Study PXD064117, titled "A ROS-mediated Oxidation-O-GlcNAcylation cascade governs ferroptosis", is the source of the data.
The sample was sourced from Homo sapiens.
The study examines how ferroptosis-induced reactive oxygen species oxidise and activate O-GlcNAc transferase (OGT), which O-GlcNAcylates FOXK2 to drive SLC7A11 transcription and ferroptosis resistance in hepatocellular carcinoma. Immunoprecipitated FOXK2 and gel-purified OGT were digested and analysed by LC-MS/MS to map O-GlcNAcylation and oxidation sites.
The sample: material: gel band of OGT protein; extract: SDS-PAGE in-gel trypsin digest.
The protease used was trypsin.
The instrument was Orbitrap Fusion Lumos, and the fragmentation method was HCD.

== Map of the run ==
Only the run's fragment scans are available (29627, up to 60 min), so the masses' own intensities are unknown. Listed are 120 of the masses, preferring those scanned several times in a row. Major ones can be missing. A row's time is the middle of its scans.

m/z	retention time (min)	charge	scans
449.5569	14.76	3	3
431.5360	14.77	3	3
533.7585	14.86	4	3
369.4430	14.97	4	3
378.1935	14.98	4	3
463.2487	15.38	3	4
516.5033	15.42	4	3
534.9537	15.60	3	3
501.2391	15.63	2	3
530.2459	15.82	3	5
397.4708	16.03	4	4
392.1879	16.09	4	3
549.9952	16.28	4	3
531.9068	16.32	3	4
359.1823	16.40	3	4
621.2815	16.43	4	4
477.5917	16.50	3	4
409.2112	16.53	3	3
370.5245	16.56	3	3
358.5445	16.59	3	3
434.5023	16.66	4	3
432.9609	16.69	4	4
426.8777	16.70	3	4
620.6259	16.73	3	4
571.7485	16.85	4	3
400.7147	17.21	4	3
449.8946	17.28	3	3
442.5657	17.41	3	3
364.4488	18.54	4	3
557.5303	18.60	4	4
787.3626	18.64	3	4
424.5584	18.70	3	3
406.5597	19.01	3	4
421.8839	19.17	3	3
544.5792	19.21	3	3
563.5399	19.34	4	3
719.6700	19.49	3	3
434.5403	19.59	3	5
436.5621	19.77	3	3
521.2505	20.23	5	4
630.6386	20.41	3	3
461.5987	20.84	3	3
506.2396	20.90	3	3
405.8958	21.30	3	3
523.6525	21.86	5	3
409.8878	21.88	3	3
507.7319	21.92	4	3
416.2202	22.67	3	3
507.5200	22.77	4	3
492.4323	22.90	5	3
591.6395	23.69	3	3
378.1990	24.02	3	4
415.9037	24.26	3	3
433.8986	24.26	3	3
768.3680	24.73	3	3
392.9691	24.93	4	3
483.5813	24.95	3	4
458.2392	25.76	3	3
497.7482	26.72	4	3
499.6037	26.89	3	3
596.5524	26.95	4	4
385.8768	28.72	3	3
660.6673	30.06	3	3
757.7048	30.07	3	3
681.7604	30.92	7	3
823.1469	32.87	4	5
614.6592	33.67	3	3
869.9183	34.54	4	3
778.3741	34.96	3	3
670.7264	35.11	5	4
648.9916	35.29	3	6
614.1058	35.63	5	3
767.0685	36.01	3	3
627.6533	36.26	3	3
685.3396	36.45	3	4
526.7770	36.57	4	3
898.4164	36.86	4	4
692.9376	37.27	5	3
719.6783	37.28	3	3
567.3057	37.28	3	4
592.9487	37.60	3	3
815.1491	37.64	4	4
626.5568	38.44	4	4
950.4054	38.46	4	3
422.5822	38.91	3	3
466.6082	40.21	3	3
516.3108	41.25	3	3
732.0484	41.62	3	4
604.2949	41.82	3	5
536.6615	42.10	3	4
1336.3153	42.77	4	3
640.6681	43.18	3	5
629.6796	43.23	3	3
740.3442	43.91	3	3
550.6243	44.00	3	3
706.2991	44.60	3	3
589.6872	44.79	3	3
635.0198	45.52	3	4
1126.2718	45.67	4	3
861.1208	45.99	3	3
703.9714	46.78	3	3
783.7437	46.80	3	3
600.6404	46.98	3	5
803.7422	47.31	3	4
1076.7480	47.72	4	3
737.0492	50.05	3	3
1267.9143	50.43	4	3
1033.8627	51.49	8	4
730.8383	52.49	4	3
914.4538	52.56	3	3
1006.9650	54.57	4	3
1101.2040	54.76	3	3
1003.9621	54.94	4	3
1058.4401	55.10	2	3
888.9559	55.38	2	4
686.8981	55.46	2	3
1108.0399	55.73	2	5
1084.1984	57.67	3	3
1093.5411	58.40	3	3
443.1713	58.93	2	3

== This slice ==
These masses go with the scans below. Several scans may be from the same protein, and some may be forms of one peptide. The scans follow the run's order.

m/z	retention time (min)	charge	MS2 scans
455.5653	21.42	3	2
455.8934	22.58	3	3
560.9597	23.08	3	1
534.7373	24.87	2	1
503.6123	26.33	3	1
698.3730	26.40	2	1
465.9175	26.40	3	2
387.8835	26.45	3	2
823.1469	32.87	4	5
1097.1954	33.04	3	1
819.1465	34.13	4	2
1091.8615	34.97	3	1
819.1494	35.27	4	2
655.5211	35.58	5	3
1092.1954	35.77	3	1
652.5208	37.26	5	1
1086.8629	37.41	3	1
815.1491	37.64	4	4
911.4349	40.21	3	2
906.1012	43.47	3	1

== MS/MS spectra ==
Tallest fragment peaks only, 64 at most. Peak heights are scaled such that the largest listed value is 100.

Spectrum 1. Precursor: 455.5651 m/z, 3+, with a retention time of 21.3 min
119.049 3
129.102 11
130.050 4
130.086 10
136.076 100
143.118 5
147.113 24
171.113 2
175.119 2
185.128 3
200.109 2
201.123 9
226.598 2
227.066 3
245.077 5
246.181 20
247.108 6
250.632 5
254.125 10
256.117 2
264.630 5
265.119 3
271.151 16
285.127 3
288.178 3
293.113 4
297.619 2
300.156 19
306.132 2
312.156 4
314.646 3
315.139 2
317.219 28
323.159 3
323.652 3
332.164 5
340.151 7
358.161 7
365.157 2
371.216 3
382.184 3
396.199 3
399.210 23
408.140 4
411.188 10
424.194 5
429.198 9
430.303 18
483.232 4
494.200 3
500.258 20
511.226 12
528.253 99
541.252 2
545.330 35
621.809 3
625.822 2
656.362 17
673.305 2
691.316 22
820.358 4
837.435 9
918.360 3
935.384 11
Ranking:
  NRQEYEDIAVK, very high, 99%
Fragment annotation: {"y1 +K": 147.113, "y2 +V": 246.181, "y3 +A": 317.219, "y4 +I": 430.303, "y5 +D": 545.330, "y7 +YE": 837.435, "y10²⁺ +RQE": 625.822, "b2 +NR": 271.151, "b3 +Q": 399.210, "b3²⁺": 200.109, "b4 +E": 528.253, "b4²⁺": 264.630, "b5 +Y": 691.316, "b6 +E": 820.358, "b7 +D": 935.384, "y1-H2O": 129.102, "y1-NH3": 130.086, "y6-H2O": 656.362, "b2-NH3": 254.125, "b3-NH3": 382.184, "b4-NH3": 511.226, "b4-NH3²⁺": 256.117, "b5-H2O": 673.305, "b7-NH3": 918.360, "a3": 371.216, "a4": 500.258, "internal AV-CO": 143.118, "internal AV": 171.113, "internal IA": 185.128, "internal ED-H2O": 227.066, "internal ED": 245.077, "internal EY-CO": 265.119, "internal EY": 293.113, "internal DIA": 300.156, "internal EDI-H2O": 340.151, "internal EDI": 358.161, "internal YED": 408.140, "internal EDIA": 429.198, "imm(Y)": 136.076}

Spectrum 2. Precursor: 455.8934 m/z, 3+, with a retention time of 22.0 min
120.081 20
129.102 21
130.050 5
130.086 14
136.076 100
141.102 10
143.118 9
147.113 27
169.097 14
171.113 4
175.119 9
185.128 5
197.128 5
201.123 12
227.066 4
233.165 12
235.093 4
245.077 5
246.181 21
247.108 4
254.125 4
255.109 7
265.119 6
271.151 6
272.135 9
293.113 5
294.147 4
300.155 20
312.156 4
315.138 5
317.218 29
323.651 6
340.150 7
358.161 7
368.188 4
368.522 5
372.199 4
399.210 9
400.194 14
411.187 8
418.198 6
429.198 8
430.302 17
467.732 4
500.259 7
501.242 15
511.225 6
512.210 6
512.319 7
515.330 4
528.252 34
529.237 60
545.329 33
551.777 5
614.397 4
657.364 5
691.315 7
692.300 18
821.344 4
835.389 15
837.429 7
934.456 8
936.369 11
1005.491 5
Against scan 1, this peptide measures about 0.98 Da heavier. Shared peaks include that scan's y1, y2, y3, y4, y5 and y7. Moved by the same mass, divided by the ion's charge: that scan's b2 to 272.135, b3 to 400.194, b4 to 529.237, b4²⁺ to 265.119, b5 to 692.300.
Ranking:
  N[+0.9840]RQEYEDIAVK, moderate, 80%
  NRQ[+0.9840]EYEDIAVK, very low, 15%
Fragment annotation under the best match: {"y1 +K": 147.113, "y2 +V": 246.181, "y3 +A": 317.218, "y4 +I": 430.302, "y5 +D": 545.329, "y7 +YE": 837.429, "b2 +N[+0.9840]R": 272.135, "b3 +Q": 400.194, "b4 +E": 529.237, "b4²⁺": 265.119, "b5 +Y": 692.300, "b6 +E": 821.344, "b7 +D": 936.369, "y1-H2O": 129.102, "y1-NH3": 130.086, "b2-H2O": 254.125, "b2-NH3": 255.109, "b4-H2O": 511.225, "b4-NH3": 512.210, "a3": 372.199, "a4": 501.242, "internal AV-CO": 143.118, "internal AV": 171.113, "internal IA": 185.128, "internal ED-H2O": 227.066, "internal ED": 245.077, "internal EY": 293.113, "internal DIA": 300.155, "internal EDI-H2O": 340.150, "internal EDI": 358.161, "internal EDIA": 429.198, "imm(Y)": 136.076}

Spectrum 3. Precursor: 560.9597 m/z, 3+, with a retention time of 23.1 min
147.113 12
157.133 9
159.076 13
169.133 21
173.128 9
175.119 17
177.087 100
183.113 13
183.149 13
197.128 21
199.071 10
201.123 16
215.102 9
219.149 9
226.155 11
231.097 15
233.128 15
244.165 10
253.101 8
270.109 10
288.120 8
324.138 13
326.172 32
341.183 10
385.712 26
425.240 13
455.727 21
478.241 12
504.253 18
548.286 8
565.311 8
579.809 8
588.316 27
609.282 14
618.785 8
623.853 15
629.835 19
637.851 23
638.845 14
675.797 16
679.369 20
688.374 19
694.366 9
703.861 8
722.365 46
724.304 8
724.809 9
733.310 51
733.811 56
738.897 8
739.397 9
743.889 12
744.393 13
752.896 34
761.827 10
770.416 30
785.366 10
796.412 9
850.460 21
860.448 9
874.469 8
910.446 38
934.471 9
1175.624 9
Ranking:
  KPDHMIKPVEVTESA, very high, 99%
Fragment annotation: {"y2 +SA": 177.087, "b2 +KP": 226.155, "b3 +D": 341.183, "b4 +H": 478.241, "b5 +M": 609.282, "b6 +I": 722.365, "b7 +K": 850.460, "b10 +PVE": 1175.624, "b10²⁺": 588.316, "b11²⁺ +V": 637.851, "b12²⁺ +T": 688.374, "b13²⁺ +E": 752.896, "b14²⁺ +S": 796.412, "y2-H2O": 159.076, "y3-H2O": 288.120, "b12-H2O²⁺": 679.369, "b13-H2O²⁺": 743.889, "a6": 694.366, "internal PVE": 326.172, "internal PVEV": 425.240, "b13-H2O²⁺+i": 744.393}

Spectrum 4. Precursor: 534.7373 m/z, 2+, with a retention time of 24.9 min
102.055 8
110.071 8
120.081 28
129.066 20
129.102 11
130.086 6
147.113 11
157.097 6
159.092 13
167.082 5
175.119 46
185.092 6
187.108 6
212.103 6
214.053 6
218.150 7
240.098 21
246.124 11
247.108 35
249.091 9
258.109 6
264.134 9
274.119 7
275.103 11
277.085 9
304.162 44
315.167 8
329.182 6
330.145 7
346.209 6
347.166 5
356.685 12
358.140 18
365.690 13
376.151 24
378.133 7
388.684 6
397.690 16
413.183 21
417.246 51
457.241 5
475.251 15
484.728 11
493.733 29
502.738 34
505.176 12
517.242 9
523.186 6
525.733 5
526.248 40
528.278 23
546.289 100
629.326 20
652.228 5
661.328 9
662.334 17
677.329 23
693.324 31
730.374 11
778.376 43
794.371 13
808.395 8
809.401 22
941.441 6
Ranking:
  [-17.0265]-QYTM[+15.9949]ELER, very high, 99%
Fragment annotation: {"y1 +R": 175.119, "y2 +E": 304.162, "y3 +L": 417.246, "y4 +E": 546.289, "y5 +M[+15.9949]": 693.324, "y5²⁺": 347.166, "y6 +T": 794.371, "y6²⁺": 397.690, "b2 +[-17.0265]-QY": 275.103, "b3 +T": 376.151, "b4 +M[+15.9949]": 523.186, "b5 +E": 652.228, "y4-H2O": 528.278, "y5-CH4SO": 629.326, "y5-CH4SO²⁺": 315.167, "y6-CH4SO": 730.374, "y6-CH4SO²⁺": 365.690, "y6-H2O²⁺": 388.684, "b3-H2O": 358.140, "b4-H2O": 505.176, "a2": 247.108, "prec-CH4SO²⁺": 502.738, "prec-H2O²⁺": 525.733, "internal TM[+15.9949]": 249.091, "internal M[+15.9949]E": 277.085, "internal TM[+15.9949]E": 378.133, "imm(E)": 102.055}
Likely interfering peptide: EQFWEQAK [z=2] - y1 147.113, y2 218.150, b2 258.109, y3 346.209, y4 475.251, y5 661.328, y6 808.395

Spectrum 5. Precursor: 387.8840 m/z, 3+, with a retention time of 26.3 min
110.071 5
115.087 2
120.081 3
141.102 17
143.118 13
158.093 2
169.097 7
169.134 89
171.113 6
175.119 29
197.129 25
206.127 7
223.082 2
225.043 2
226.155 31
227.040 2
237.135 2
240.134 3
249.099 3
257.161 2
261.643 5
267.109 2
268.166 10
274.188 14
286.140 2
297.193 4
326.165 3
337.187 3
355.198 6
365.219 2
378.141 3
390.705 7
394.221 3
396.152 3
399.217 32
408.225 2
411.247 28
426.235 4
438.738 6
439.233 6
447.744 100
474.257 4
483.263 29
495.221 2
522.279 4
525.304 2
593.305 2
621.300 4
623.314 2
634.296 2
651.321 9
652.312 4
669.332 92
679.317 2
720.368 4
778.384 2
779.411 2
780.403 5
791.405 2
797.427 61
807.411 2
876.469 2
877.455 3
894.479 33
Ranking:
  PVAPKEEHVR, very high, 99%
Fragment annotation: {"y1 +R": 175.119, "y2 +V": 274.188, "y3 +H": 411.247, "y3²⁺": 206.127, "y5 +EE": 669.332, "y6 +K": 797.427, "y6²⁺": 399.217, "y7 +P": 894.479, "y7²⁺": 447.744, "y8²⁺ +A": 483.263, "b2 +PV": 197.129, "b3 +A": 268.166, "b4 +P": 365.219, "y1-NH3": 158.093, "y2-NH3": 257.161, "y3-NH3": 394.221, "y4-H2O": 522.279, "y4-H2O²⁺": 261.643, "y5-H2O": 651.321, "y5-NH3": 652.312, "y5-H2O²⁺": 326.165, "y6-H2O": 779.411, "y6-NH3": 780.403, "y6-NH3²⁺": 390.705, "y7-H2O": 876.469, "y7-NH3": 877.455, "y7-H2O²⁺": 438.738, "y7-NH3²⁺": 439.233, "y8-H2O²⁺": 474.257, "a2": 169.134, "internal AP-CO": 141.102, "internal VA-CO": 143.118, "internal AP": 169.097, "internal VA": 171.113, "internal PK": 226.155, "internal HV": 237.135, "internal EH-H2O": 249.099, "internal EH": 267.109, "internal APK": 297.193, "internal PKE-H2O": 337.187, "internal PKE": 355.198, "internal EEH-H2O": 378.141, "internal EEH": 396.152, "internal APKE": 426.235, "internal EEHV": 495.221, "internal PKEEH": 621.300, "internal PKEEHV": 720.368, "imm(H)": 110.071}

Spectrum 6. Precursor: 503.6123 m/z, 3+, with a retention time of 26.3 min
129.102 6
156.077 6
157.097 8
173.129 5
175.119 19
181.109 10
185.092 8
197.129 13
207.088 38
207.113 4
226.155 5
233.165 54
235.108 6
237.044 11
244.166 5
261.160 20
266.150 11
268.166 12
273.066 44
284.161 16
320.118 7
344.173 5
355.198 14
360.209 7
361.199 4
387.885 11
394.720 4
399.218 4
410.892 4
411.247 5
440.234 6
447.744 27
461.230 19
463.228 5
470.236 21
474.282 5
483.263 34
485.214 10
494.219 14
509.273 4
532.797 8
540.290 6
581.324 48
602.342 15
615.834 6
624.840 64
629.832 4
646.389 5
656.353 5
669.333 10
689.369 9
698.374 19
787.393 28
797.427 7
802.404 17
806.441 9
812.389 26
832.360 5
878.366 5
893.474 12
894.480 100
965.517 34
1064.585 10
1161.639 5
Against scan 5, this peptide measures about 347.18 Da heavier. Recurring here: scan 5's y1, y3, y5, y6, y6²⁺, y7, y7²⁺ and y8²⁺.
Ranking:
  IFSPVAPKEEHVR, very high, 99%
Fragment annotation: {"y1 +R": 175.119, "y3 +HV": 411.247, "y4 +E": 540.290, "y5 +E": 669.333, "y6 +K": 797.427, "y6²⁺": 399.218, "y7 +P": 894.480, "y7²⁺": 447.744, "y8 +A": 965.517, "y8²⁺": 483.263, "y9 +V": 1064.585, "y9²⁺": 532.797, "y10 +P": 1161.639, "y10²⁺": 581.324, "y10³⁺": 387.885, "y11²⁺ +S": 624.840, "y12²⁺ +F": 698.374, "b2 +IF": 261.160, "y11-H2O²⁺": 615.834, "y12-H2O²⁺": 689.369, "a2": 233.165, "internal SP-CO": 157.097, "internal SP": 185.092, "internal PV": 197.129, "internal FS-CO": 207.113, "internal PK": 226.155, "internal FS": 235.108, "internal SPV-H2O": 266.150, "internal PVA": 268.166, "internal SPV": 284.161, "internal PKE": 355.198}

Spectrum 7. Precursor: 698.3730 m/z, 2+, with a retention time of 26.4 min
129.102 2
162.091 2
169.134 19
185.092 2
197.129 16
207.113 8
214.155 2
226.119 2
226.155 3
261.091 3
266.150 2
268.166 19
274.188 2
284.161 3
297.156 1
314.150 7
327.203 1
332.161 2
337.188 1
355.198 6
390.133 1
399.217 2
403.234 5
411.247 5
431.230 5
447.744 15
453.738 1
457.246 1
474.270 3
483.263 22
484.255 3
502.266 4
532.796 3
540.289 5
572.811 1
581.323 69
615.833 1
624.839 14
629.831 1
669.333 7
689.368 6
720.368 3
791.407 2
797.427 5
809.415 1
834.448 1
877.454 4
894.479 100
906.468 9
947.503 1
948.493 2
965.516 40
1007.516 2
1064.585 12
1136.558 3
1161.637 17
Compared with scan 6, this peptide measures about 113.08 Da lighter. The peaks in common include that scan's y7²⁺, y8, y8²⁺, y9, y9²⁺, y10, y10²⁺ and y11²⁺.
Ranking:
  FSPVAPKEEHVR, very high, 99%
Fragment annotation: {"y2 +VR": 274.188, "y3 +H": 411.247, "y4 +E": 540.289, "y5 +E": 669.333, "y6 +K": 797.427, "y6²⁺": 399.217, "y7 +P": 894.479, "y7²⁺": 447.744, "y8 +A": 965.516, "y8²⁺": 483.263, "y9 +V": 1064.585, "y9²⁺": 532.796, "y10 +P": 1161.637, "y10²⁺": 581.323, "y11²⁺ +S": 624.839, "b3 +FSP": 332.161, "b4 +V": 431.230, "b5 +A": 502.266, "y7-NH3": 877.454, "y8-H2O": 947.503, "y8-NH3": 948.493, "y10-NH3²⁺": 572.811, "y11-H2O²⁺": 615.833, "b3-H2O": 314.150, "b5-H2O": 484.255, "a2": 207.113, "a4": 403.234, "a5": 474.270, "prec-H2O²⁺": 689.368, "internal PV-CO": 169.134, "internal SP": 185.092, "internal PV": 197.129, "internal PK": 226.155, "internal SPV-H2O": 266.150, "internal PVA": 268.166, "internal SPV": 284.161, "internal PKE-H2O": 337.188, "internal PKE": 355.198, "internal PKEEHV": 720.368}

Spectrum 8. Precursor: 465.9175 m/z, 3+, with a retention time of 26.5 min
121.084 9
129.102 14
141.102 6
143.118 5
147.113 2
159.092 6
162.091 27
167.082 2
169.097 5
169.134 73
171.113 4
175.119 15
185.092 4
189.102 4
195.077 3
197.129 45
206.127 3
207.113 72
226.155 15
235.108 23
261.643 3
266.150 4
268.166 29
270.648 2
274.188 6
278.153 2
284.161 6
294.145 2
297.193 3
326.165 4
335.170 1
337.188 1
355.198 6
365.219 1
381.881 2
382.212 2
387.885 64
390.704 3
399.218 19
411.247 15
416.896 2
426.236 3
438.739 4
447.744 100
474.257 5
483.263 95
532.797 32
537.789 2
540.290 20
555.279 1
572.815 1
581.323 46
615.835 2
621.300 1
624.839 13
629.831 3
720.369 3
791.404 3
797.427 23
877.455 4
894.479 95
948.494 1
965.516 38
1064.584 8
The same neutral mass as scan 7, at another charge and at about the same time. Shared peaks include scan 7's y7, y7²⁺, y8, y8²⁺, y9, y9²⁺, y10²⁺ and y11²⁺.
Ranking:
  FSPVAPKEEHVR, very high, 99%
Fragment annotation: {"y1 +R": 175.119, "y2 +V": 274.188, "y3 +H": 411.247, "y3²⁺": 206.127, "y4 +E": 540.290, "y4²⁺": 270.648, "y5²⁺ +E": 335.170, "y6 +K": 797.427, "y6²⁺": 399.218, "y7 +P": 894.479, "y7²⁺": 447.744, "y8 +A": 965.516, "y8²⁺": 483.263, "y9 +V": 1064.584, "y9²⁺": 532.797, "y10²⁺ +P": 581.323, "y10³⁺": 387.885, "y11²⁺ +S": 624.839, "y11³⁺": 416.896, "b2 +FS": 235.108, "y4-H2O²⁺": 261.643, "y5-H2O²⁺": 326.165, "y6-NH3²⁺": 390.704, "y7-NH3": 877.455, "y7-H2O²⁺": 438.739, "y8-NH3": 948.494, "y8-H2O²⁺": 474.257, "y10-NH3²⁺": 572.815, "y11-H2O²⁺": 615.835, "a2": 207.113, "internal AP-CO": 141.102, "internal VA-CO": 143.118, "internal SP-H2O": 167.082, "internal AP": 169.097, "internal PV-CO": 169.134, "internal VA": 171.113, "internal SP": 185.092, "internal PV": 197.129, "internal PK": 226.155, "internal SPV-H2O": 266.150, "internal PVA": 268.166, "internal SPV": 284.161, "internal APK": 297.193, "internal PKE-H2O": 337.188, "internal PKE": 355.198, "internal PVAP": 365.219, "internal APKE": 426.236, "internal PKEEH": 621.300, "internal PKEEHV": 720.369}

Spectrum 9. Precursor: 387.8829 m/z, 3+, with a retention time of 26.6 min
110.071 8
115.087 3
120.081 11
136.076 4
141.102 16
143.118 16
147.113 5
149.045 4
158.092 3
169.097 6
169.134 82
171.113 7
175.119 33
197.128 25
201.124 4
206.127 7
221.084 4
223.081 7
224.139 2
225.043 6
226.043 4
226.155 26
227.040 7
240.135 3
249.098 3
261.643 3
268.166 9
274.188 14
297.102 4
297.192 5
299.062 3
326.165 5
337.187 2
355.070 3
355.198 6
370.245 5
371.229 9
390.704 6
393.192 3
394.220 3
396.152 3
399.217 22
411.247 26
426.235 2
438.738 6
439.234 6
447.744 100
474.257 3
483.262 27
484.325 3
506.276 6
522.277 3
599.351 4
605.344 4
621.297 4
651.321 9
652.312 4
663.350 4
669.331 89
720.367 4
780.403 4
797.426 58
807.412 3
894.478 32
The same precursor as scan 5 and at about the same time. The peaks in common include scan 5's y3, y3²⁺, y5, y6, y6²⁺, y7, y7²⁺ and y8²⁺.
Ranking:
  PVAPKEEHVR, very high, 99%
Fragment annotation: {"y1 +R": 175.119, "y2 +V": 274.188, "y3 +H": 411.247, "y3²⁺": 206.127, "y5 +EE": 669.331, "y6 +K": 797.426, "y6²⁺": 399.217, "y7 +P": 894.478, "y7²⁺": 447.744, "y8²⁺ +A": 483.262, "b2 +PV": 197.128, "b3 +A": 268.166, "y1-NH3": 158.092, "y3-NH3": 394.220, "y4-H2O": 522.277, "y4-H2O²⁺": 261.643, "y5-H2O": 651.321, "y5-H2O²⁺": 326.165, "y6-NH3": 780.403, "y6-NH3²⁺": 390.704, "y7-H2O²⁺": 438.738, "y7-NH3²⁺": 439.234, "y8-H2O²⁺": 474.257, "a2": 169.134, "internal AP-CO": 141.102, "internal VA-CO": 143.118, "internal AP": 169.097, "internal VA": 171.113, "internal PK": 226.155, "internal APK": 297.192, "internal PKE-H2O": 337.187, "internal PKE": 355.198, "internal EEH": 396.152, "internal APKE": 426.235, "internal PKEEH": 621.297, "internal PKEEHV": 720.367, "imm(H)": 110.071}

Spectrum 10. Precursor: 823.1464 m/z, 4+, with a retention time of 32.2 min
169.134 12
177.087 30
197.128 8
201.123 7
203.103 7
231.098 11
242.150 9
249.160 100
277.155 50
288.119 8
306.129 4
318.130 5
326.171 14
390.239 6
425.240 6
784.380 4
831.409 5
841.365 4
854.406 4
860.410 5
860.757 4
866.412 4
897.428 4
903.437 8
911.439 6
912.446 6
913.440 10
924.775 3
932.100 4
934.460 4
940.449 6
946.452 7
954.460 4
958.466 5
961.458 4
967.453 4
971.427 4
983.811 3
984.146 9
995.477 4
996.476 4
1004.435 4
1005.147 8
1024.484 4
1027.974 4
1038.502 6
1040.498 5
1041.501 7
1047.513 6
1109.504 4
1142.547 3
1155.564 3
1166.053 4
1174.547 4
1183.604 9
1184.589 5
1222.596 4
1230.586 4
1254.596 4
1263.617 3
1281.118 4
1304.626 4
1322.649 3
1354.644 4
Ranking:
  LYLQM[+15.9949]WEHYAAGNKPDHM[+15.9949]IKPVEVTESA, high, 90%
Fragment annotation: {"y2 +SA": 177.087, "y3 +E": 306.129, "y8": 831.409, "y17²⁺": 934.460, "y21²⁺": 1155.564, "y24³⁺ +M[+15.9949]WE": 924.775, "y26³⁺ +LQ": 1005.147, "b2 +LY": 277.155, "b3 +L": 390.239, "b16²⁺": 967.453, "b18²⁺ +HM[+15.9949]": 1109.504, "b19²⁺ +I": 1166.053, "b25³⁺": 995.477, "b26³⁺ +E": 1038.502, "y3-H2O": 288.119, "y18-NH3²⁺": 961.458, "y23-NH3²⁺": 1304.626, "a2": 249.160, "internal PV-CO": 169.134, "internal PV": 197.128, "internal VT": 201.123, "internal TE-CO": 203.103, "internal TE": 231.098, "internal LQ": 242.150, "internal TES": 318.130, "internal PVE": 326.171, "internal PVEV": 425.240}

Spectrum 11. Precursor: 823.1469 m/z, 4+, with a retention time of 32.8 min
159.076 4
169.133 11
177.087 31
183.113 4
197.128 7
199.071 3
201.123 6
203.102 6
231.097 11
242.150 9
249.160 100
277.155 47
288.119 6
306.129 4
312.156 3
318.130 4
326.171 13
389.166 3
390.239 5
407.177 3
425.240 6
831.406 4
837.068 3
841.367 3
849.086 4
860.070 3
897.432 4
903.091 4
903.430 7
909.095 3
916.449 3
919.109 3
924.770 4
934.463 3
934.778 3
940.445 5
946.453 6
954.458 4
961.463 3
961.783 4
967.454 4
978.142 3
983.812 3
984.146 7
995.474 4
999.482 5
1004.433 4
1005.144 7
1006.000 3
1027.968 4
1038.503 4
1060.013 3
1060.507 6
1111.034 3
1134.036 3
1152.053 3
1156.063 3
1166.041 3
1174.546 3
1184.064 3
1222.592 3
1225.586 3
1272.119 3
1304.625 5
The same precursor as scan 10. Recurring here: scan 10's b25³⁺, b26³⁺, y2, y3, y8, y17²⁺, y24³⁺ and y26³⁺.
Ranking:
  LYLQM[+15.9949]WEHYAAGNKPDHM[+15.9949]IKPVEVTESA, high, 90%
Fragment annotation: {"y2 +SA": 177.087, "y3 +E": 306.129, "y4 +T": 407.177, "y8": 831.406, "y17²⁺": 934.463, "y24³⁺": 924.770, "y26³⁺ +LQ": 1005.144, "b2 +LY": 277.155, "b3 +L": 390.239, "b16²⁺": 967.454, "b19²⁺ +HM[+15.9949]I": 1166.041, "b25³⁺": 995.474, "b26³⁺ +E": 1038.503, "y2-H2O": 159.076, "y3-H2O": 288.119, "y4-H2O": 389.166, "y16-NH3²⁺": 897.432, "y18-NH3²⁺": 961.463, "y23-NH3²⁺": 1304.625, "a2": 249.160, "internal PV-CO": 169.133, "internal VT-H2O": 183.113, "internal PV": 197.128, "internal VT": 201.123, "internal TE-CO": 203.102, "internal TE": 231.097, "internal LQ": 242.150, "internal TES": 318.130, "internal PVE": 326.171, "internal PVEV": 425.240}

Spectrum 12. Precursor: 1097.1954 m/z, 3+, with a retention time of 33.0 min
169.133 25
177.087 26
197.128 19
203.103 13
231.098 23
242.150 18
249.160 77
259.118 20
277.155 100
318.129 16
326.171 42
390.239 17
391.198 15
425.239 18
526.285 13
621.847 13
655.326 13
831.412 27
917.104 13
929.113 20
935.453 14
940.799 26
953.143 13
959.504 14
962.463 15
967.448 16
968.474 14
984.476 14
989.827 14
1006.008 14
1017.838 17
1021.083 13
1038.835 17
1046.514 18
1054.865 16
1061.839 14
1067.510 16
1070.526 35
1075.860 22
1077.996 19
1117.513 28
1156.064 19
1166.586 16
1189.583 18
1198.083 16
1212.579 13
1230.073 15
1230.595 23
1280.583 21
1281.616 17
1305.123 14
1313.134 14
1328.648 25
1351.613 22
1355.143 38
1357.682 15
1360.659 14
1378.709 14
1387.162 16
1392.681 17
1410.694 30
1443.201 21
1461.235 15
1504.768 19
Same neutral mass as scan 11, at another charge and at about the same time. Recurring here: that scan's b2, b3, b16²⁺, y2 and y8.
Ranking:
  LYLQM[+15.9949]WEHYAAGNKPDHM[+15.9949]IKPVEVTESA, high, 90%
Fragment annotation: {"y2 +SA": 177.087, "y8": 831.412, "y9 +K": 959.504, "y23²⁺": 1313.134, "b2 +LY": 277.155, "b3 +L": 390.239, "b8": 1117.513, "b9 +Y": 1280.583, "b10 +A": 1351.613, "b16²⁺": 967.448, "y14-CH4SO": 1504.768, "a2": 249.160, "prec-CH4SO³⁺": 1075.860, "internal TES": 318.129, "internal PVE": 326.171, "internal PVEV": 425.239, "internal PVEVT": 526.285, "internal PVEVTE": 655.326}

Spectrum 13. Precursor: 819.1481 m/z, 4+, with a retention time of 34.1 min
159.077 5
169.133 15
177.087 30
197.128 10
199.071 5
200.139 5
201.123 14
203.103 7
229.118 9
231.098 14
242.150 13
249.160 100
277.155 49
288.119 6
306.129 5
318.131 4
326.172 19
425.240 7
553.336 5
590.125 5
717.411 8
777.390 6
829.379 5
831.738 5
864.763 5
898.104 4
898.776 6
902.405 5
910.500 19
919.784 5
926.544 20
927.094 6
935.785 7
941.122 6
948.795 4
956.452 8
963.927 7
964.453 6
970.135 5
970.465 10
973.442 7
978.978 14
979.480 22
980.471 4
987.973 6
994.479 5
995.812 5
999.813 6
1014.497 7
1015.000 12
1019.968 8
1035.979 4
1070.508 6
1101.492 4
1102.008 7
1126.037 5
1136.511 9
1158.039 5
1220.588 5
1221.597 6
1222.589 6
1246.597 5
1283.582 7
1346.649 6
Against scan 10, the neutral mass is about 15.99 Da lighter. The peaks in common include that scan's b2, y2 and y3. Shifted by that mass, divided by the ion's charge: that scan's b18²⁺ to 1101.492, b19²⁺ to 1158.039, y26³⁺ to 999.813.
Ranking:
  LYLQM[+15.9949]WEHYAAGNKPDHMIKPVEVTESA, moderate, 65%
  LYLQMWEHYAAGNKPDHM[+15.9949]IKPVEVTESA, very low, 20%
Fragment annotation under the best match: {"y2 +SA": 177.087, "y3 +E": 306.129, "y26³⁺": 999.813, "b2 +LY": 277.155, "b17²⁺": 1035.979, "b18²⁺ +M": 1101.492, "b19²⁺ +I": 1158.039, "y2-H2O": 159.077, "y3-H2O": 288.119, "a2": 249.160, "internal TES": 318.131, "internal PVE": 326.172, "internal PVEV": 425.240}

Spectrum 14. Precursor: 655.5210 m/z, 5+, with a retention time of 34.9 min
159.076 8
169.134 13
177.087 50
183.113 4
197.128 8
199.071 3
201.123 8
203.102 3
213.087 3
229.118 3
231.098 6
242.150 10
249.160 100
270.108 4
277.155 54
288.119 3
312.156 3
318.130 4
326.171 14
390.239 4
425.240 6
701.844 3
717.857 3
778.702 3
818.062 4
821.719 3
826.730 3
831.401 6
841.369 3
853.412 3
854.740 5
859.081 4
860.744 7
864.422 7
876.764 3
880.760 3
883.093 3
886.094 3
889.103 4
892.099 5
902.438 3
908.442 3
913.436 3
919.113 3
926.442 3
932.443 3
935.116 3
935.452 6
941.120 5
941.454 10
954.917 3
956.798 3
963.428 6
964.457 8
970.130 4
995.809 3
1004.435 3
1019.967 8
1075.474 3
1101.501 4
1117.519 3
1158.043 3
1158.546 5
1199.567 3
Compared with scan 10, the neutral mass is about 15.99 Da lighter. The peaks in common include scan 10's b2, b3, y2 and y8. Shifted by that mass, divided by the ion's charge: that scan's b19²⁺ to 1158.043.
Ranking:
  LYLQMWEHYAAGNKPDHM[+15.9949]IKPVEVTESA, low, 50%
  LYLQM[+15.9949]WEHYAAGNKPDHMIKPVEVTESA, very low, 35%
Fragment annotation under the best match: {"y2 +SA": 177.087, "y8": 831.401, "b2 +LY": 277.155, "b3 +L": 390.239, "b7": 964.457, "b14²⁺": 853.412, "b19²⁺": 1158.043, "y2-H2O": 159.076, "y3-H2O": 288.119, "a2": 249.160, "internal PV-CO": 169.134, "internal VT-H2O": 183.113, "internal PV": 197.128, "internal VT": 201.123, "internal TE-CO": 203.102, "internal PD": 213.087, "internal VE": 229.118, "internal TE": 231.098, "internal LQ": 242.150, "internal MW": 318.130, "internal PVE": 326.171, "internal PVEV": 425.240, "b19²⁺+i": 1158.546}

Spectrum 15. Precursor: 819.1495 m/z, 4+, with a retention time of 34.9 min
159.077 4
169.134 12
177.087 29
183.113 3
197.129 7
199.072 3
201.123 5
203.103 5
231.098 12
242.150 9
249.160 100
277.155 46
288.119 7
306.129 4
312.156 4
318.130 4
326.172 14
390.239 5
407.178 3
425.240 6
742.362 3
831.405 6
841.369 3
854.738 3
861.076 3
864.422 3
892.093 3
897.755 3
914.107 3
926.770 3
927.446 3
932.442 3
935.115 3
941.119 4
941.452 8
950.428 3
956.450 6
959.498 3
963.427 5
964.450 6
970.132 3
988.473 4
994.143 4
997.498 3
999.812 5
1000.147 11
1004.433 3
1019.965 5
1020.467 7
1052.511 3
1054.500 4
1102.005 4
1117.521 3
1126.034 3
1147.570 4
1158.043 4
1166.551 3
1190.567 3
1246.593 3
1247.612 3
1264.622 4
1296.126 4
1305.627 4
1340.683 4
Compared with scan 10, the neutral mass is about 15.99 Da lighter. Recurring here: that scan's b2, b3, y2, y3 and y8. Moved by the same mass, divided by the ion's charge: scan 10's b19²⁺ to 1158.043, y21²⁺ to 1147.570, y26³⁺ to 999.812.
Ranking:
  LYLQM[+15.9949]WEHYAAGNKPDHMIKPVEVTESA, high, 90%
Fragment annotation: {"y2 +SA": 177.087, "y3 +E": 306.129, "y4 +T": 407.178, "y8": 831.405, "y9 +K": 959.498, "y12 +HMI": 1340.683, "y19²⁺": 997.498, "y21²⁺ +HY": 1147.570, "y26³⁺": 999.812, "b2 +LY": 277.155, "b3 +L": 390.239, "b8": 1117.521, "b19²⁺": 1158.043, "y2-H2O": 159.077, "y3-H2O": 288.119, "y23-H2O²⁺": 1296.126, "b7-NH3": 963.427, "a2": 249.160, "internal PV-CO": 169.134, "internal VT-H2O": 183.113, "internal PV": 197.129, "internal VT": 201.123, "internal TE-CO": 203.103, "internal TE": 231.098, "internal LQ": 242.150, "internal TES": 318.130, "internal PVE": 326.172, "internal PVEV": 425.240, "y26³⁺+i": 1000.147}

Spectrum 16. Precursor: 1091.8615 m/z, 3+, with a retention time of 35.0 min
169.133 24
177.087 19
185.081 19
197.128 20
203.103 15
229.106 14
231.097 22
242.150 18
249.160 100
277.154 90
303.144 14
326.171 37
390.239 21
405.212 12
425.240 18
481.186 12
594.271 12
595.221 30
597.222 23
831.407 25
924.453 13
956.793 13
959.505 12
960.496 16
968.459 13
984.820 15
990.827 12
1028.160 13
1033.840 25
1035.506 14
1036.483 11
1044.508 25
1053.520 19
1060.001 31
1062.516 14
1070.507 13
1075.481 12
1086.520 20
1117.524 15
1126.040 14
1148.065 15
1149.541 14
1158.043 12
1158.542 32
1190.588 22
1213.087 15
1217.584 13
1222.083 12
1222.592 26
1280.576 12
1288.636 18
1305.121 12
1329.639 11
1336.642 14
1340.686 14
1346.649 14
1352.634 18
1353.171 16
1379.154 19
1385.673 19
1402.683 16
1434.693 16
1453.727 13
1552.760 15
Same neutral mass as scan 15, in a different charge state and at about the same time. Shared peaks include that scan's b2, b3, b8, b19²⁺, y2, y8, y9 and y12.
Ranking:
  LYLQM[+15.9949]WEHYAAGNKPDHMIKPVEVTESA, high, 90%
Fragment annotation: {"y2 +SA": 177.087, "y8": 831.407, "y9 +K": 959.505, "y12 +HMI": 1340.686, "y14 +PD": 1552.760, "y23²⁺": 1305.121, "b2 +LY": 277.154, "b3 +L": 390.239, "b8": 1117.524, "b9 +Y": 1280.576, "b19²⁺": 1158.043, "b20²⁺ +K": 1222.083, "b8-CH4SO": 1053.520, "b20-H2O²⁺": 1213.087, "a2": 249.160, "internal PVE": 326.171, "internal YLQ": 405.212, "internal PVEV": 425.240, "internal PDHM": 481.186, "internal PDHMI": 594.271, "b19²⁺+i": 1158.542, "b20²⁺+i": 1222.592}

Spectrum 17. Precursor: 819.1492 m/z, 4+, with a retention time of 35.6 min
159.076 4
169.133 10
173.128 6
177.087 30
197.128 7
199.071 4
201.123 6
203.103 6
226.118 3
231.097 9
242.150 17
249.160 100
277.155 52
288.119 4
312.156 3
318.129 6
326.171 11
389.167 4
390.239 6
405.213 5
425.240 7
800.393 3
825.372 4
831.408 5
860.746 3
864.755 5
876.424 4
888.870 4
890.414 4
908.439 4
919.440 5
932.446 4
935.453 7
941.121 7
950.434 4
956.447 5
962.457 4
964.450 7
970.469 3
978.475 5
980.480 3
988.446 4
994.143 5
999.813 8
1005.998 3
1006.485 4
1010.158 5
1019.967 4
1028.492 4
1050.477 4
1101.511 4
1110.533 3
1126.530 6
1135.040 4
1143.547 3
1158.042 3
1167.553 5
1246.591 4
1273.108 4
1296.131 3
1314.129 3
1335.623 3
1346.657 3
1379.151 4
The same precursor as scan 15. A modification may sit on another residue here, which would move the fragments between the two sites. The peaks in common include scan 15's b2, b3, b19²⁺, y2, y8 and y26³⁺.
Ranking:
  LYLQMWEHYAAGNKPDHM[+15.9949]IKPVEVTESA, high, 85%
Fragment annotation: {"y2 +SA": 177.087, "y8": 831.408, "y24³⁺": 919.440, "y26³⁺ +LQ": 999.813, "b2 +LY": 277.155, "b3 +L": 390.239, "b7": 964.450, "b8 +H": 1101.511, "b10 +YA": 1335.623, "b19²⁺": 1158.042, "y2-H2O": 159.076, "y3-H2O": 288.119, "y4-H2O": 389.167, "a2": 249.160, "internal PV-CO": 169.133, "internal VT-CO": 173.128, "internal PV": 197.128, "internal VT": 201.123, "internal TE-CO": 203.103, "internal TE": 231.097, "internal LQ": 242.150, "internal MW": 318.129, "internal PVE": 326.171, "internal YLQ": 405.213, "internal PVEV": 425.240}

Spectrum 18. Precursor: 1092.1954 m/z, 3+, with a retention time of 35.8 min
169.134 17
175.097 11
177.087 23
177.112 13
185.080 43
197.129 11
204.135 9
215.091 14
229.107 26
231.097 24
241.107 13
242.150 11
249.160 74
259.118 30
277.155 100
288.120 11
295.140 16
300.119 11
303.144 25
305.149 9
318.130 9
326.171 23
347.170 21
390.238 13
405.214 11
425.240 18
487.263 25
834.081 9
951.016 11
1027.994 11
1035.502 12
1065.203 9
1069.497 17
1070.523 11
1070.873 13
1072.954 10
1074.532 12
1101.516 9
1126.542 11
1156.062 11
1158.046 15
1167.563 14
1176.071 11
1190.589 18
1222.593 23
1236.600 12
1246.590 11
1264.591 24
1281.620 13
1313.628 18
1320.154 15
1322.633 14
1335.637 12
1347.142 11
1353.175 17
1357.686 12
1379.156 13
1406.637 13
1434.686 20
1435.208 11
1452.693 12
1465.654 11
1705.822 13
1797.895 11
Ranking:
  LYLQMWEHYAAGNKPDHM[+15.9949]IKPVEVTESA with an M+1 precursor, moderate, 80%
  LYLQMWEHYAAGN[+0.9840]KPDHM[+15.9949]IKPVEVTESA, very low, 5%
Fragment annotation under the best match: {"y2 +SA": 177.087, "b2 +LY": 277.155, "b3 +L": 390.238, "b8": 1101.516, "b9 +Y": 1264.591, "b10 +A": 1335.637, "b11 +A": 1406.637, "b14 +GNK": 1705.822, "b17²⁺ +PDH": 1027.994, "b19²⁺ +M[+15.9949]I": 1158.046, "b22²⁺ +KPV": 1320.154, "y3-H2O": 288.120, "b9-H2O": 1246.590, "a2": 249.160, "a9": 1236.600, "internal TES-H2O": 300.119, "internal TES": 318.130, "internal PVE": 326.171, "internal YLQ": 405.214, "internal PVEV": 425.240}

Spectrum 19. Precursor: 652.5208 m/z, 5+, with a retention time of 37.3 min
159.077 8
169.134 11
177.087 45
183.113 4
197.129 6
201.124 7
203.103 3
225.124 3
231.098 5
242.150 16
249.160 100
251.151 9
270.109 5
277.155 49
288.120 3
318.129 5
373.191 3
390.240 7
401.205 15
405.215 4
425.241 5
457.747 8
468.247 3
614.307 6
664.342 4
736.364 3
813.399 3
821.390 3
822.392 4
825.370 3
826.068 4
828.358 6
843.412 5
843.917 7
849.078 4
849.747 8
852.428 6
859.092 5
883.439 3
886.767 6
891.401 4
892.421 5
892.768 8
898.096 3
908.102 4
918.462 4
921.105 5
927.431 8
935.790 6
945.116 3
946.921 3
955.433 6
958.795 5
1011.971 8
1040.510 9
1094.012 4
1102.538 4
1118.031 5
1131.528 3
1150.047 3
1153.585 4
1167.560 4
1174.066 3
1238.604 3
Ranking:
  LYLQMWEHYAAGNKPDHMIKPVEVTESA with an M+1 precursor, low, 60%
Fragment annotation: {"y2 +SA": 177.087, "b2 +LY": 277.155, "b3 +L": 390.240, "b19²⁺": 1150.047, "y2-H2O": 159.077, "y3-H2O": 288.120, "y8-H2O": 813.399, "a2": 249.160, "internal PV-CO": 169.134, "internal VT-H2O": 183.113, "internal PV": 197.129, "internal VT": 201.124, "internal TE-CO": 203.103, "internal TE": 231.098, "internal LQ": 242.150, "internal MW": 318.129, "internal LQM": 373.191, "internal YLQ": 405.215, "internal PVEV": 425.241}

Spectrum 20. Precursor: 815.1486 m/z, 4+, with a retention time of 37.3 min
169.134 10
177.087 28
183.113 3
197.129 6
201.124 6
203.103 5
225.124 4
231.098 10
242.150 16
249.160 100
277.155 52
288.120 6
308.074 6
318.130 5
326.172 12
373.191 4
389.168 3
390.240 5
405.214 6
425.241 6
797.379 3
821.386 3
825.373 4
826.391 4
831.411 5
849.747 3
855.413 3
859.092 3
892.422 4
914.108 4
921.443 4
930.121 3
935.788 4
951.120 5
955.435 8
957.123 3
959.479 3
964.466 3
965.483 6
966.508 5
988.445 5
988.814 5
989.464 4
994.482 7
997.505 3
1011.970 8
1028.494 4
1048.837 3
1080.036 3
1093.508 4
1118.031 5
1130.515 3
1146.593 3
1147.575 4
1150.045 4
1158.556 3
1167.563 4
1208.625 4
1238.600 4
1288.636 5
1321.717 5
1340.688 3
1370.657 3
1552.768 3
Compared with scan 16, the neutral mass is about 16.00 Da lighter. Recurring here: scan 16's b2, b3, y2, y8, y12 and y14. Moved by the same mass, divided by the ion's charge: scan 16's b19²⁺ to 1150.045.
Ranking:
  LYLQMWEHYAAGNKPDHMIKPVEVTESA, high, 90%
Fragment annotation: {"y2 +SA": 177.087, "y8": 831.411, "y12": 1340.688, "y14 +PD": 1552.768, "y19²⁺": 997.505, "y21²⁺ +HY": 1147.575, "y24²⁺ +MWE": 1370.657, "y24³⁺": 914.108, "y26³⁺ +LQ": 994.482, "y27³⁺ +Y": 1048.837, "b2 +LY": 277.155, "b3 +L": 390.240, "b7": 964.466, "b18²⁺": 1093.508, "b19²⁺ +I": 1150.045, "y3-H2O": 288.120, "y4-H2O": 389.168, "a2": 249.160, "internal PV-CO": 169.134, "internal VT-H2O": 183.113, "internal PV": 197.129, "internal VT": 201.124, "internal TE-CO": 203.103, "internal TE": 231.098, "internal LQ": 242.150, "internal MW": 318.130, "internal PVE": 326.172, "internal LQM": 373.191, "internal YLQ": 405.214, "internal PVEV": 425.241}

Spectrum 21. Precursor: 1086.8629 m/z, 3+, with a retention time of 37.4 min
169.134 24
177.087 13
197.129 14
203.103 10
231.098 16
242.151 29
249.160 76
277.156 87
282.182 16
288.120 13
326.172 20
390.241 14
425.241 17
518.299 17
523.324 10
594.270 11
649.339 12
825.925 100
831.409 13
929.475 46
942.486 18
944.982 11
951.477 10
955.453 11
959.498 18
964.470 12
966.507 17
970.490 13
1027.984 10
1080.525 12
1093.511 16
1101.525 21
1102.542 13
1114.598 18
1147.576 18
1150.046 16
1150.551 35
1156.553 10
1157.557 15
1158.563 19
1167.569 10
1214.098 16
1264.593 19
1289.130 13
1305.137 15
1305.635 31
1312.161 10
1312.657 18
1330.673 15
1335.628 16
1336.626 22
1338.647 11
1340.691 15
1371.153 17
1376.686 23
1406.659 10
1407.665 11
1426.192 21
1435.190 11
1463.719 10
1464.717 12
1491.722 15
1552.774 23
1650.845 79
Ranking:
  LYLQMWEHYAAGNKPDHMIKPVEVTESA with an M+1 precursor, very high, 99%
Fragment annotation: {"y2 +SA": 177.087, "y8": 831.409, "y9 +K": 959.498, "y12 +HMI": 1340.691, "y14 +PD": 1552.774, "y21²⁺": 1147.576, "y23²⁺ +WE": 1305.137, "b2 +LY": 277.156, "b3 +L": 390.241, "b4 +Q": 518.299, "b5 +M": 649.339, "b7 +WE": 964.470, "b8 +H": 1101.525, "b9 +Y": 1264.593, "b10 +A": 1335.628, "b11 +A": 1406.659, "b17²⁺": 1027.984, "b18²⁺ +M": 1093.511, "b19²⁺ +I": 1150.046, "b20²⁺ +K": 1214.098, "b22²⁺ +PV": 1312.161, "b23²⁺ +E": 1376.686, "b24²⁺ +V": 1426.192, "y3-H2O": 288.120, "y9-NH3": 942.486, "a2": 249.160, "prec-H2O³⁺": 1080.525, "internal PV-CO": 169.134, "internal PV": 197.129, "internal TE-CO": 203.103, "internal TE": 231.098, "internal LQ": 242.151, "internal PVE": 326.172, "internal PVEV": 425.241, "internal PDHMI": 594.270, "b19²⁺+i": 1150.551, "y23²⁺+i": 1305.635, "b22²⁺+i": 1312.657, "b10+i": 1336.626, "b11+i": 1407.665}

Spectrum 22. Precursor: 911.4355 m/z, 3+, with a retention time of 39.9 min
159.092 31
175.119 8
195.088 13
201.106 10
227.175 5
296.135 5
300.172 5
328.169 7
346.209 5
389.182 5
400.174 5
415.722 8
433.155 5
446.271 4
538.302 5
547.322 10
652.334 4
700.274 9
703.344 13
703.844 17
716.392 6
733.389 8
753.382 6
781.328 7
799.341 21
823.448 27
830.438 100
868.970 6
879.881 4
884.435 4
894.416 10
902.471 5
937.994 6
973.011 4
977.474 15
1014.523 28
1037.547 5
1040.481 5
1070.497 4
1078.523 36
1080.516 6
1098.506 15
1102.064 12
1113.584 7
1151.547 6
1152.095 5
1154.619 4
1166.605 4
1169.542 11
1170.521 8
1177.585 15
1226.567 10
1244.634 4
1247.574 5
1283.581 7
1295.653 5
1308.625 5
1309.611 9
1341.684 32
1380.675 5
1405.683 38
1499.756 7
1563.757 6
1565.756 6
Ranking:
  GHTTGMDVLWAGTPMVTM[+15.9949]PGETLASR, very high, 99%
Fragment annotation: {"y1 +R": 175.119, "y4 +LAS": 446.271, "y5 +T": 547.322, "y7 +GE": 733.389, "y8 +P": 830.438, "y8²⁺": 415.722, "y9 +M[+15.9949]": 977.474, "y10 +T": 1078.523, "y11 +V": 1177.585, "y12 +M": 1308.625, "y13 +P": 1405.683, "y13²⁺": 703.344, "y15 +GT": 1563.757, "b2 +GH": 195.088, "b3 +T": 296.135, "b7": 700.274, "b8 +V": 799.341, "b8²⁺": 400.174, "b10 +LW": 1098.506, "b11 +A": 1169.542, "b12 +G": 1226.567, "y10-CH4SO": 1014.523, "y11-CH4SO": 1113.584, "y12-CH4SO": 1244.634, "y13-CH4SO": 1341.684, "y15-CH4SO": 1499.756, "b8-H2O": 781.328, "b9-H2O": 894.416, "b13-H2O": 1309.611, "internal LW": 300.172, "internal PMV": 328.169, "imm(W)": 159.092, "y13²⁺+i": 703.844}

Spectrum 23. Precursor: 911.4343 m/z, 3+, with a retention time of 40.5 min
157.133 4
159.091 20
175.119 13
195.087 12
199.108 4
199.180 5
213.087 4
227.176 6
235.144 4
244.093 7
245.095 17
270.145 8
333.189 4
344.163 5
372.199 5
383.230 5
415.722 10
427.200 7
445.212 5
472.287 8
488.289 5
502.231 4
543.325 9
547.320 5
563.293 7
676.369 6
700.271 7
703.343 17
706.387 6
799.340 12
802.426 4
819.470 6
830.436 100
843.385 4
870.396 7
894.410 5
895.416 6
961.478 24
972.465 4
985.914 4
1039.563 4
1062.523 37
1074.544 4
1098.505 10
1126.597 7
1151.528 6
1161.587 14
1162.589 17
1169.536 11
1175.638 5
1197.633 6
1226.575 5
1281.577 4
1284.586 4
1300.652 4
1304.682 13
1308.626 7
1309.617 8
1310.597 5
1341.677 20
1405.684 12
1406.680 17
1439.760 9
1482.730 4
The same precursor as scan 22. A modification may sit on another residue here, which would move the fragments between the two sites. Shared peaks include scan 22's b11, y1, y5, y8, y8²⁺, y12, y13 and y13²⁺.
Ranking:
  GHTTGMDVLWAGTPM[+15.9949]VTMPGETLASR, very high, 99%
Fragment annotation: {"y1 +R": 175.119, "y3 +AS": 333.189, "y5 +TL": 547.320, "y8 +PGE": 830.436, "y8²⁺": 415.722, "y9 +M": 961.478, "y10 +T": 1062.523, "y11 +V": 1161.587, "y12 +M[+15.9949]": 1308.626, "y13 +P": 1405.684, "y13²⁺": 703.343, "b2 +GH": 195.087, "b7": 700.271, "b8 +V": 799.340, "b10 +LW": 1098.505, "b11 +A": 1169.536, "y13-CH4SO": 1341.677, "b9-H2O": 894.410, "b11-H2O": 1151.528, "internal TP": 199.108, "internal PM[+15.9949]": 245.095, "internal PM[+15.9949]V": 344.163, "internal TPM[+15.9949]V": 445.212, "imm(W)": 159.091, "b9-H2O+i": 895.416, "y11+i": 1162.589, "y13+i": 1406.680}

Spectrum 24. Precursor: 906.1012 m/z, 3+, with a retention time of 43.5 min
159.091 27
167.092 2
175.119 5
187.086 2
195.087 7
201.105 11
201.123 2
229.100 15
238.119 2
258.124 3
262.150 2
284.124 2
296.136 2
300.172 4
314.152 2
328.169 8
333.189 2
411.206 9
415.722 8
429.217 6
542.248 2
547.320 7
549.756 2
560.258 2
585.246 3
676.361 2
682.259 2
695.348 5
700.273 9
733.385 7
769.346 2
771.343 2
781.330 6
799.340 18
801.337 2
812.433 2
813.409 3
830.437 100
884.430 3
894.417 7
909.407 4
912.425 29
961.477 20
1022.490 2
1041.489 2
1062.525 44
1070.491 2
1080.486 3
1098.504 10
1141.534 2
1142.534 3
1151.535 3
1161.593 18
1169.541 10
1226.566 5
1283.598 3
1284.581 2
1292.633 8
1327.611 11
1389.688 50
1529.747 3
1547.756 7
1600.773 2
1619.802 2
Compared with scan 23, this peptide measures about 16.00 Da lighter. Recurring here: that scan's y1, y3, y5, y8, y8²⁺, y9, y10 and y11. Shifted by that mass, divided by the ion's charge: scan 23's y12 to 1292.633, y13 to 1389.688, y13²⁺ to 695.348.
Ranking:
  GHTTGMDVLWAGTPMVTMPGETLASR, very high, 99%
Fragment annotation: {"y1 +R": 175.119, "y2 +S": 262.150, "y3 +A": 333.189, "y5 +TL": 547.320, "y6 +E": 676.361, "y7 +G": 733.385, "y8 +P": 830.437, "y8²⁺": 415.722, "y9 +M": 961.477, "y10 +T": 1062.525, "y11 +V": 1161.593, "y12 +M": 1292.633, "y13 +P": 1389.688, "y13²⁺": 695.348, "y15 +GT": 1547.756, "b2 +GH": 195.087, "b3 +T": 296.136, "b6 +TGM": 585.246, "b7 +D": 700.273, "b8 +V": 799.340, "b9 +L": 912.425, "b10 +W": 1098.504, "b10²⁺": 549.756, "b11 +A": 1169.541, "b12 +G": 1226.566, "b13 +T": 1327.611, "y8-H2O": 812.433, "y8-NH3": 813.409, "y15-H2O": 1529.747, "y16-H2O": 1600.773, "b6-H2O²⁺": 284.124, "b7-H2O": 682.259, "b8-H2O": 781.330, "b9-H2O": 894.417, "b10-H2O": 1080.486, "b11-H2O": 1151.535, "b15-H2O²⁺": 769.346, "a2": 167.092, "a8": 771.343, "a9": 884.430, "internal PM-CO": 201.105, "internal VT": 201.123, "internal PM": 229.100, "internal WA": 258.124, "internal LW": 300.172, "internal PMV": 328.169, "internal TPMV": 429.217, "internal PMVTM": 560.258, "imm(W)": 159.091}

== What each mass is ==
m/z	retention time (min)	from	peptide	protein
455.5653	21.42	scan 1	NRQEYEDIAVK	OGT
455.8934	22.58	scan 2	N[+0.9840]RQEYEDIAVK (site uncertain)	OGT
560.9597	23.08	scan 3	KPDHMIKPVEVTESA	OGT
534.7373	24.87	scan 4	[-17.0265]-QYTM[+15.9949]ELER	OGT
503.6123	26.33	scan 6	IFSPVAPKEEHVR	OGT
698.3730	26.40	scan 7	FSPVAPKEEHVR	OGT
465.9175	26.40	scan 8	FSPVAPKEEHVR	OGT
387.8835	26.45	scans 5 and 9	PVAPKEEHVR	OGT
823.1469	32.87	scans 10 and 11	LYLQM[+15.9949]WEHYAAGNKPDHM[+15.9949]IKPVEVTESA	OGT
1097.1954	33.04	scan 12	LYLQM[+15.9949]WEHYAAGNKPDHM[+15.9949]IKPVEVTESA	OGT
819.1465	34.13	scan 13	LYLQM[+15.9949]WEHYAAGNKPDHMIKPVEVTESA (site uncertain)	OGT
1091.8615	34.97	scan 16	LYLQM[+15.9949]WEHYAAGNKPDHMIKPVEVTESA	OGT
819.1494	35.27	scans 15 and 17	LYLQM[+15.9949]WEHYAAGNKPDHMIKPVEVTESA	OGT
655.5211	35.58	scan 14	LYLQMWEHYAAGNKPDHM[+15.9949]IKPVEVTESA (site uncertain)	OGT
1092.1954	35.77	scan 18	LYLQMWEHYAAGNKPDHM[+15.9949]IKPVEVTESA with an M+1 precursor (uncertain)	OGT
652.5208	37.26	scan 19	LYLQMWEHYAAGNKPDHMIKPVEVTESA with an M+1 precursor (uncertain)	OGT, if the peptide is right
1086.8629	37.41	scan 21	LYLQMWEHYAAGNKPDHMIKPVEVTESA with an M+1 precursor	OGT
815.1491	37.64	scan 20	LYLQMWEHYAAGNKPDHMIKPVEVTESA	OGT
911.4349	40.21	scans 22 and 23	GHTTGMDVLWAGTPMVTM[+15.9949]PGETLASR	OGT
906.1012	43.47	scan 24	GHTTGMDVLWAGTPMVTMPGETLASR	OGT

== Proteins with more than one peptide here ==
- Scans 1, 2, 3, 4, 5, 6, 7, 8, 9, 10, 11, 12, 13, 14, 15, 16, 17, 18, 20, 21, 22, 23 and 24: 8 peptides of UDP-N-acetylglucosamine--peptide N-acetylglucosaminyltransferase 110 kDa subunit (OGT, O15294). These scans cover residues 901-913, 929-954, 972-982 and 1011-1046 of its 1046 residues. Scan 19 may belong here too.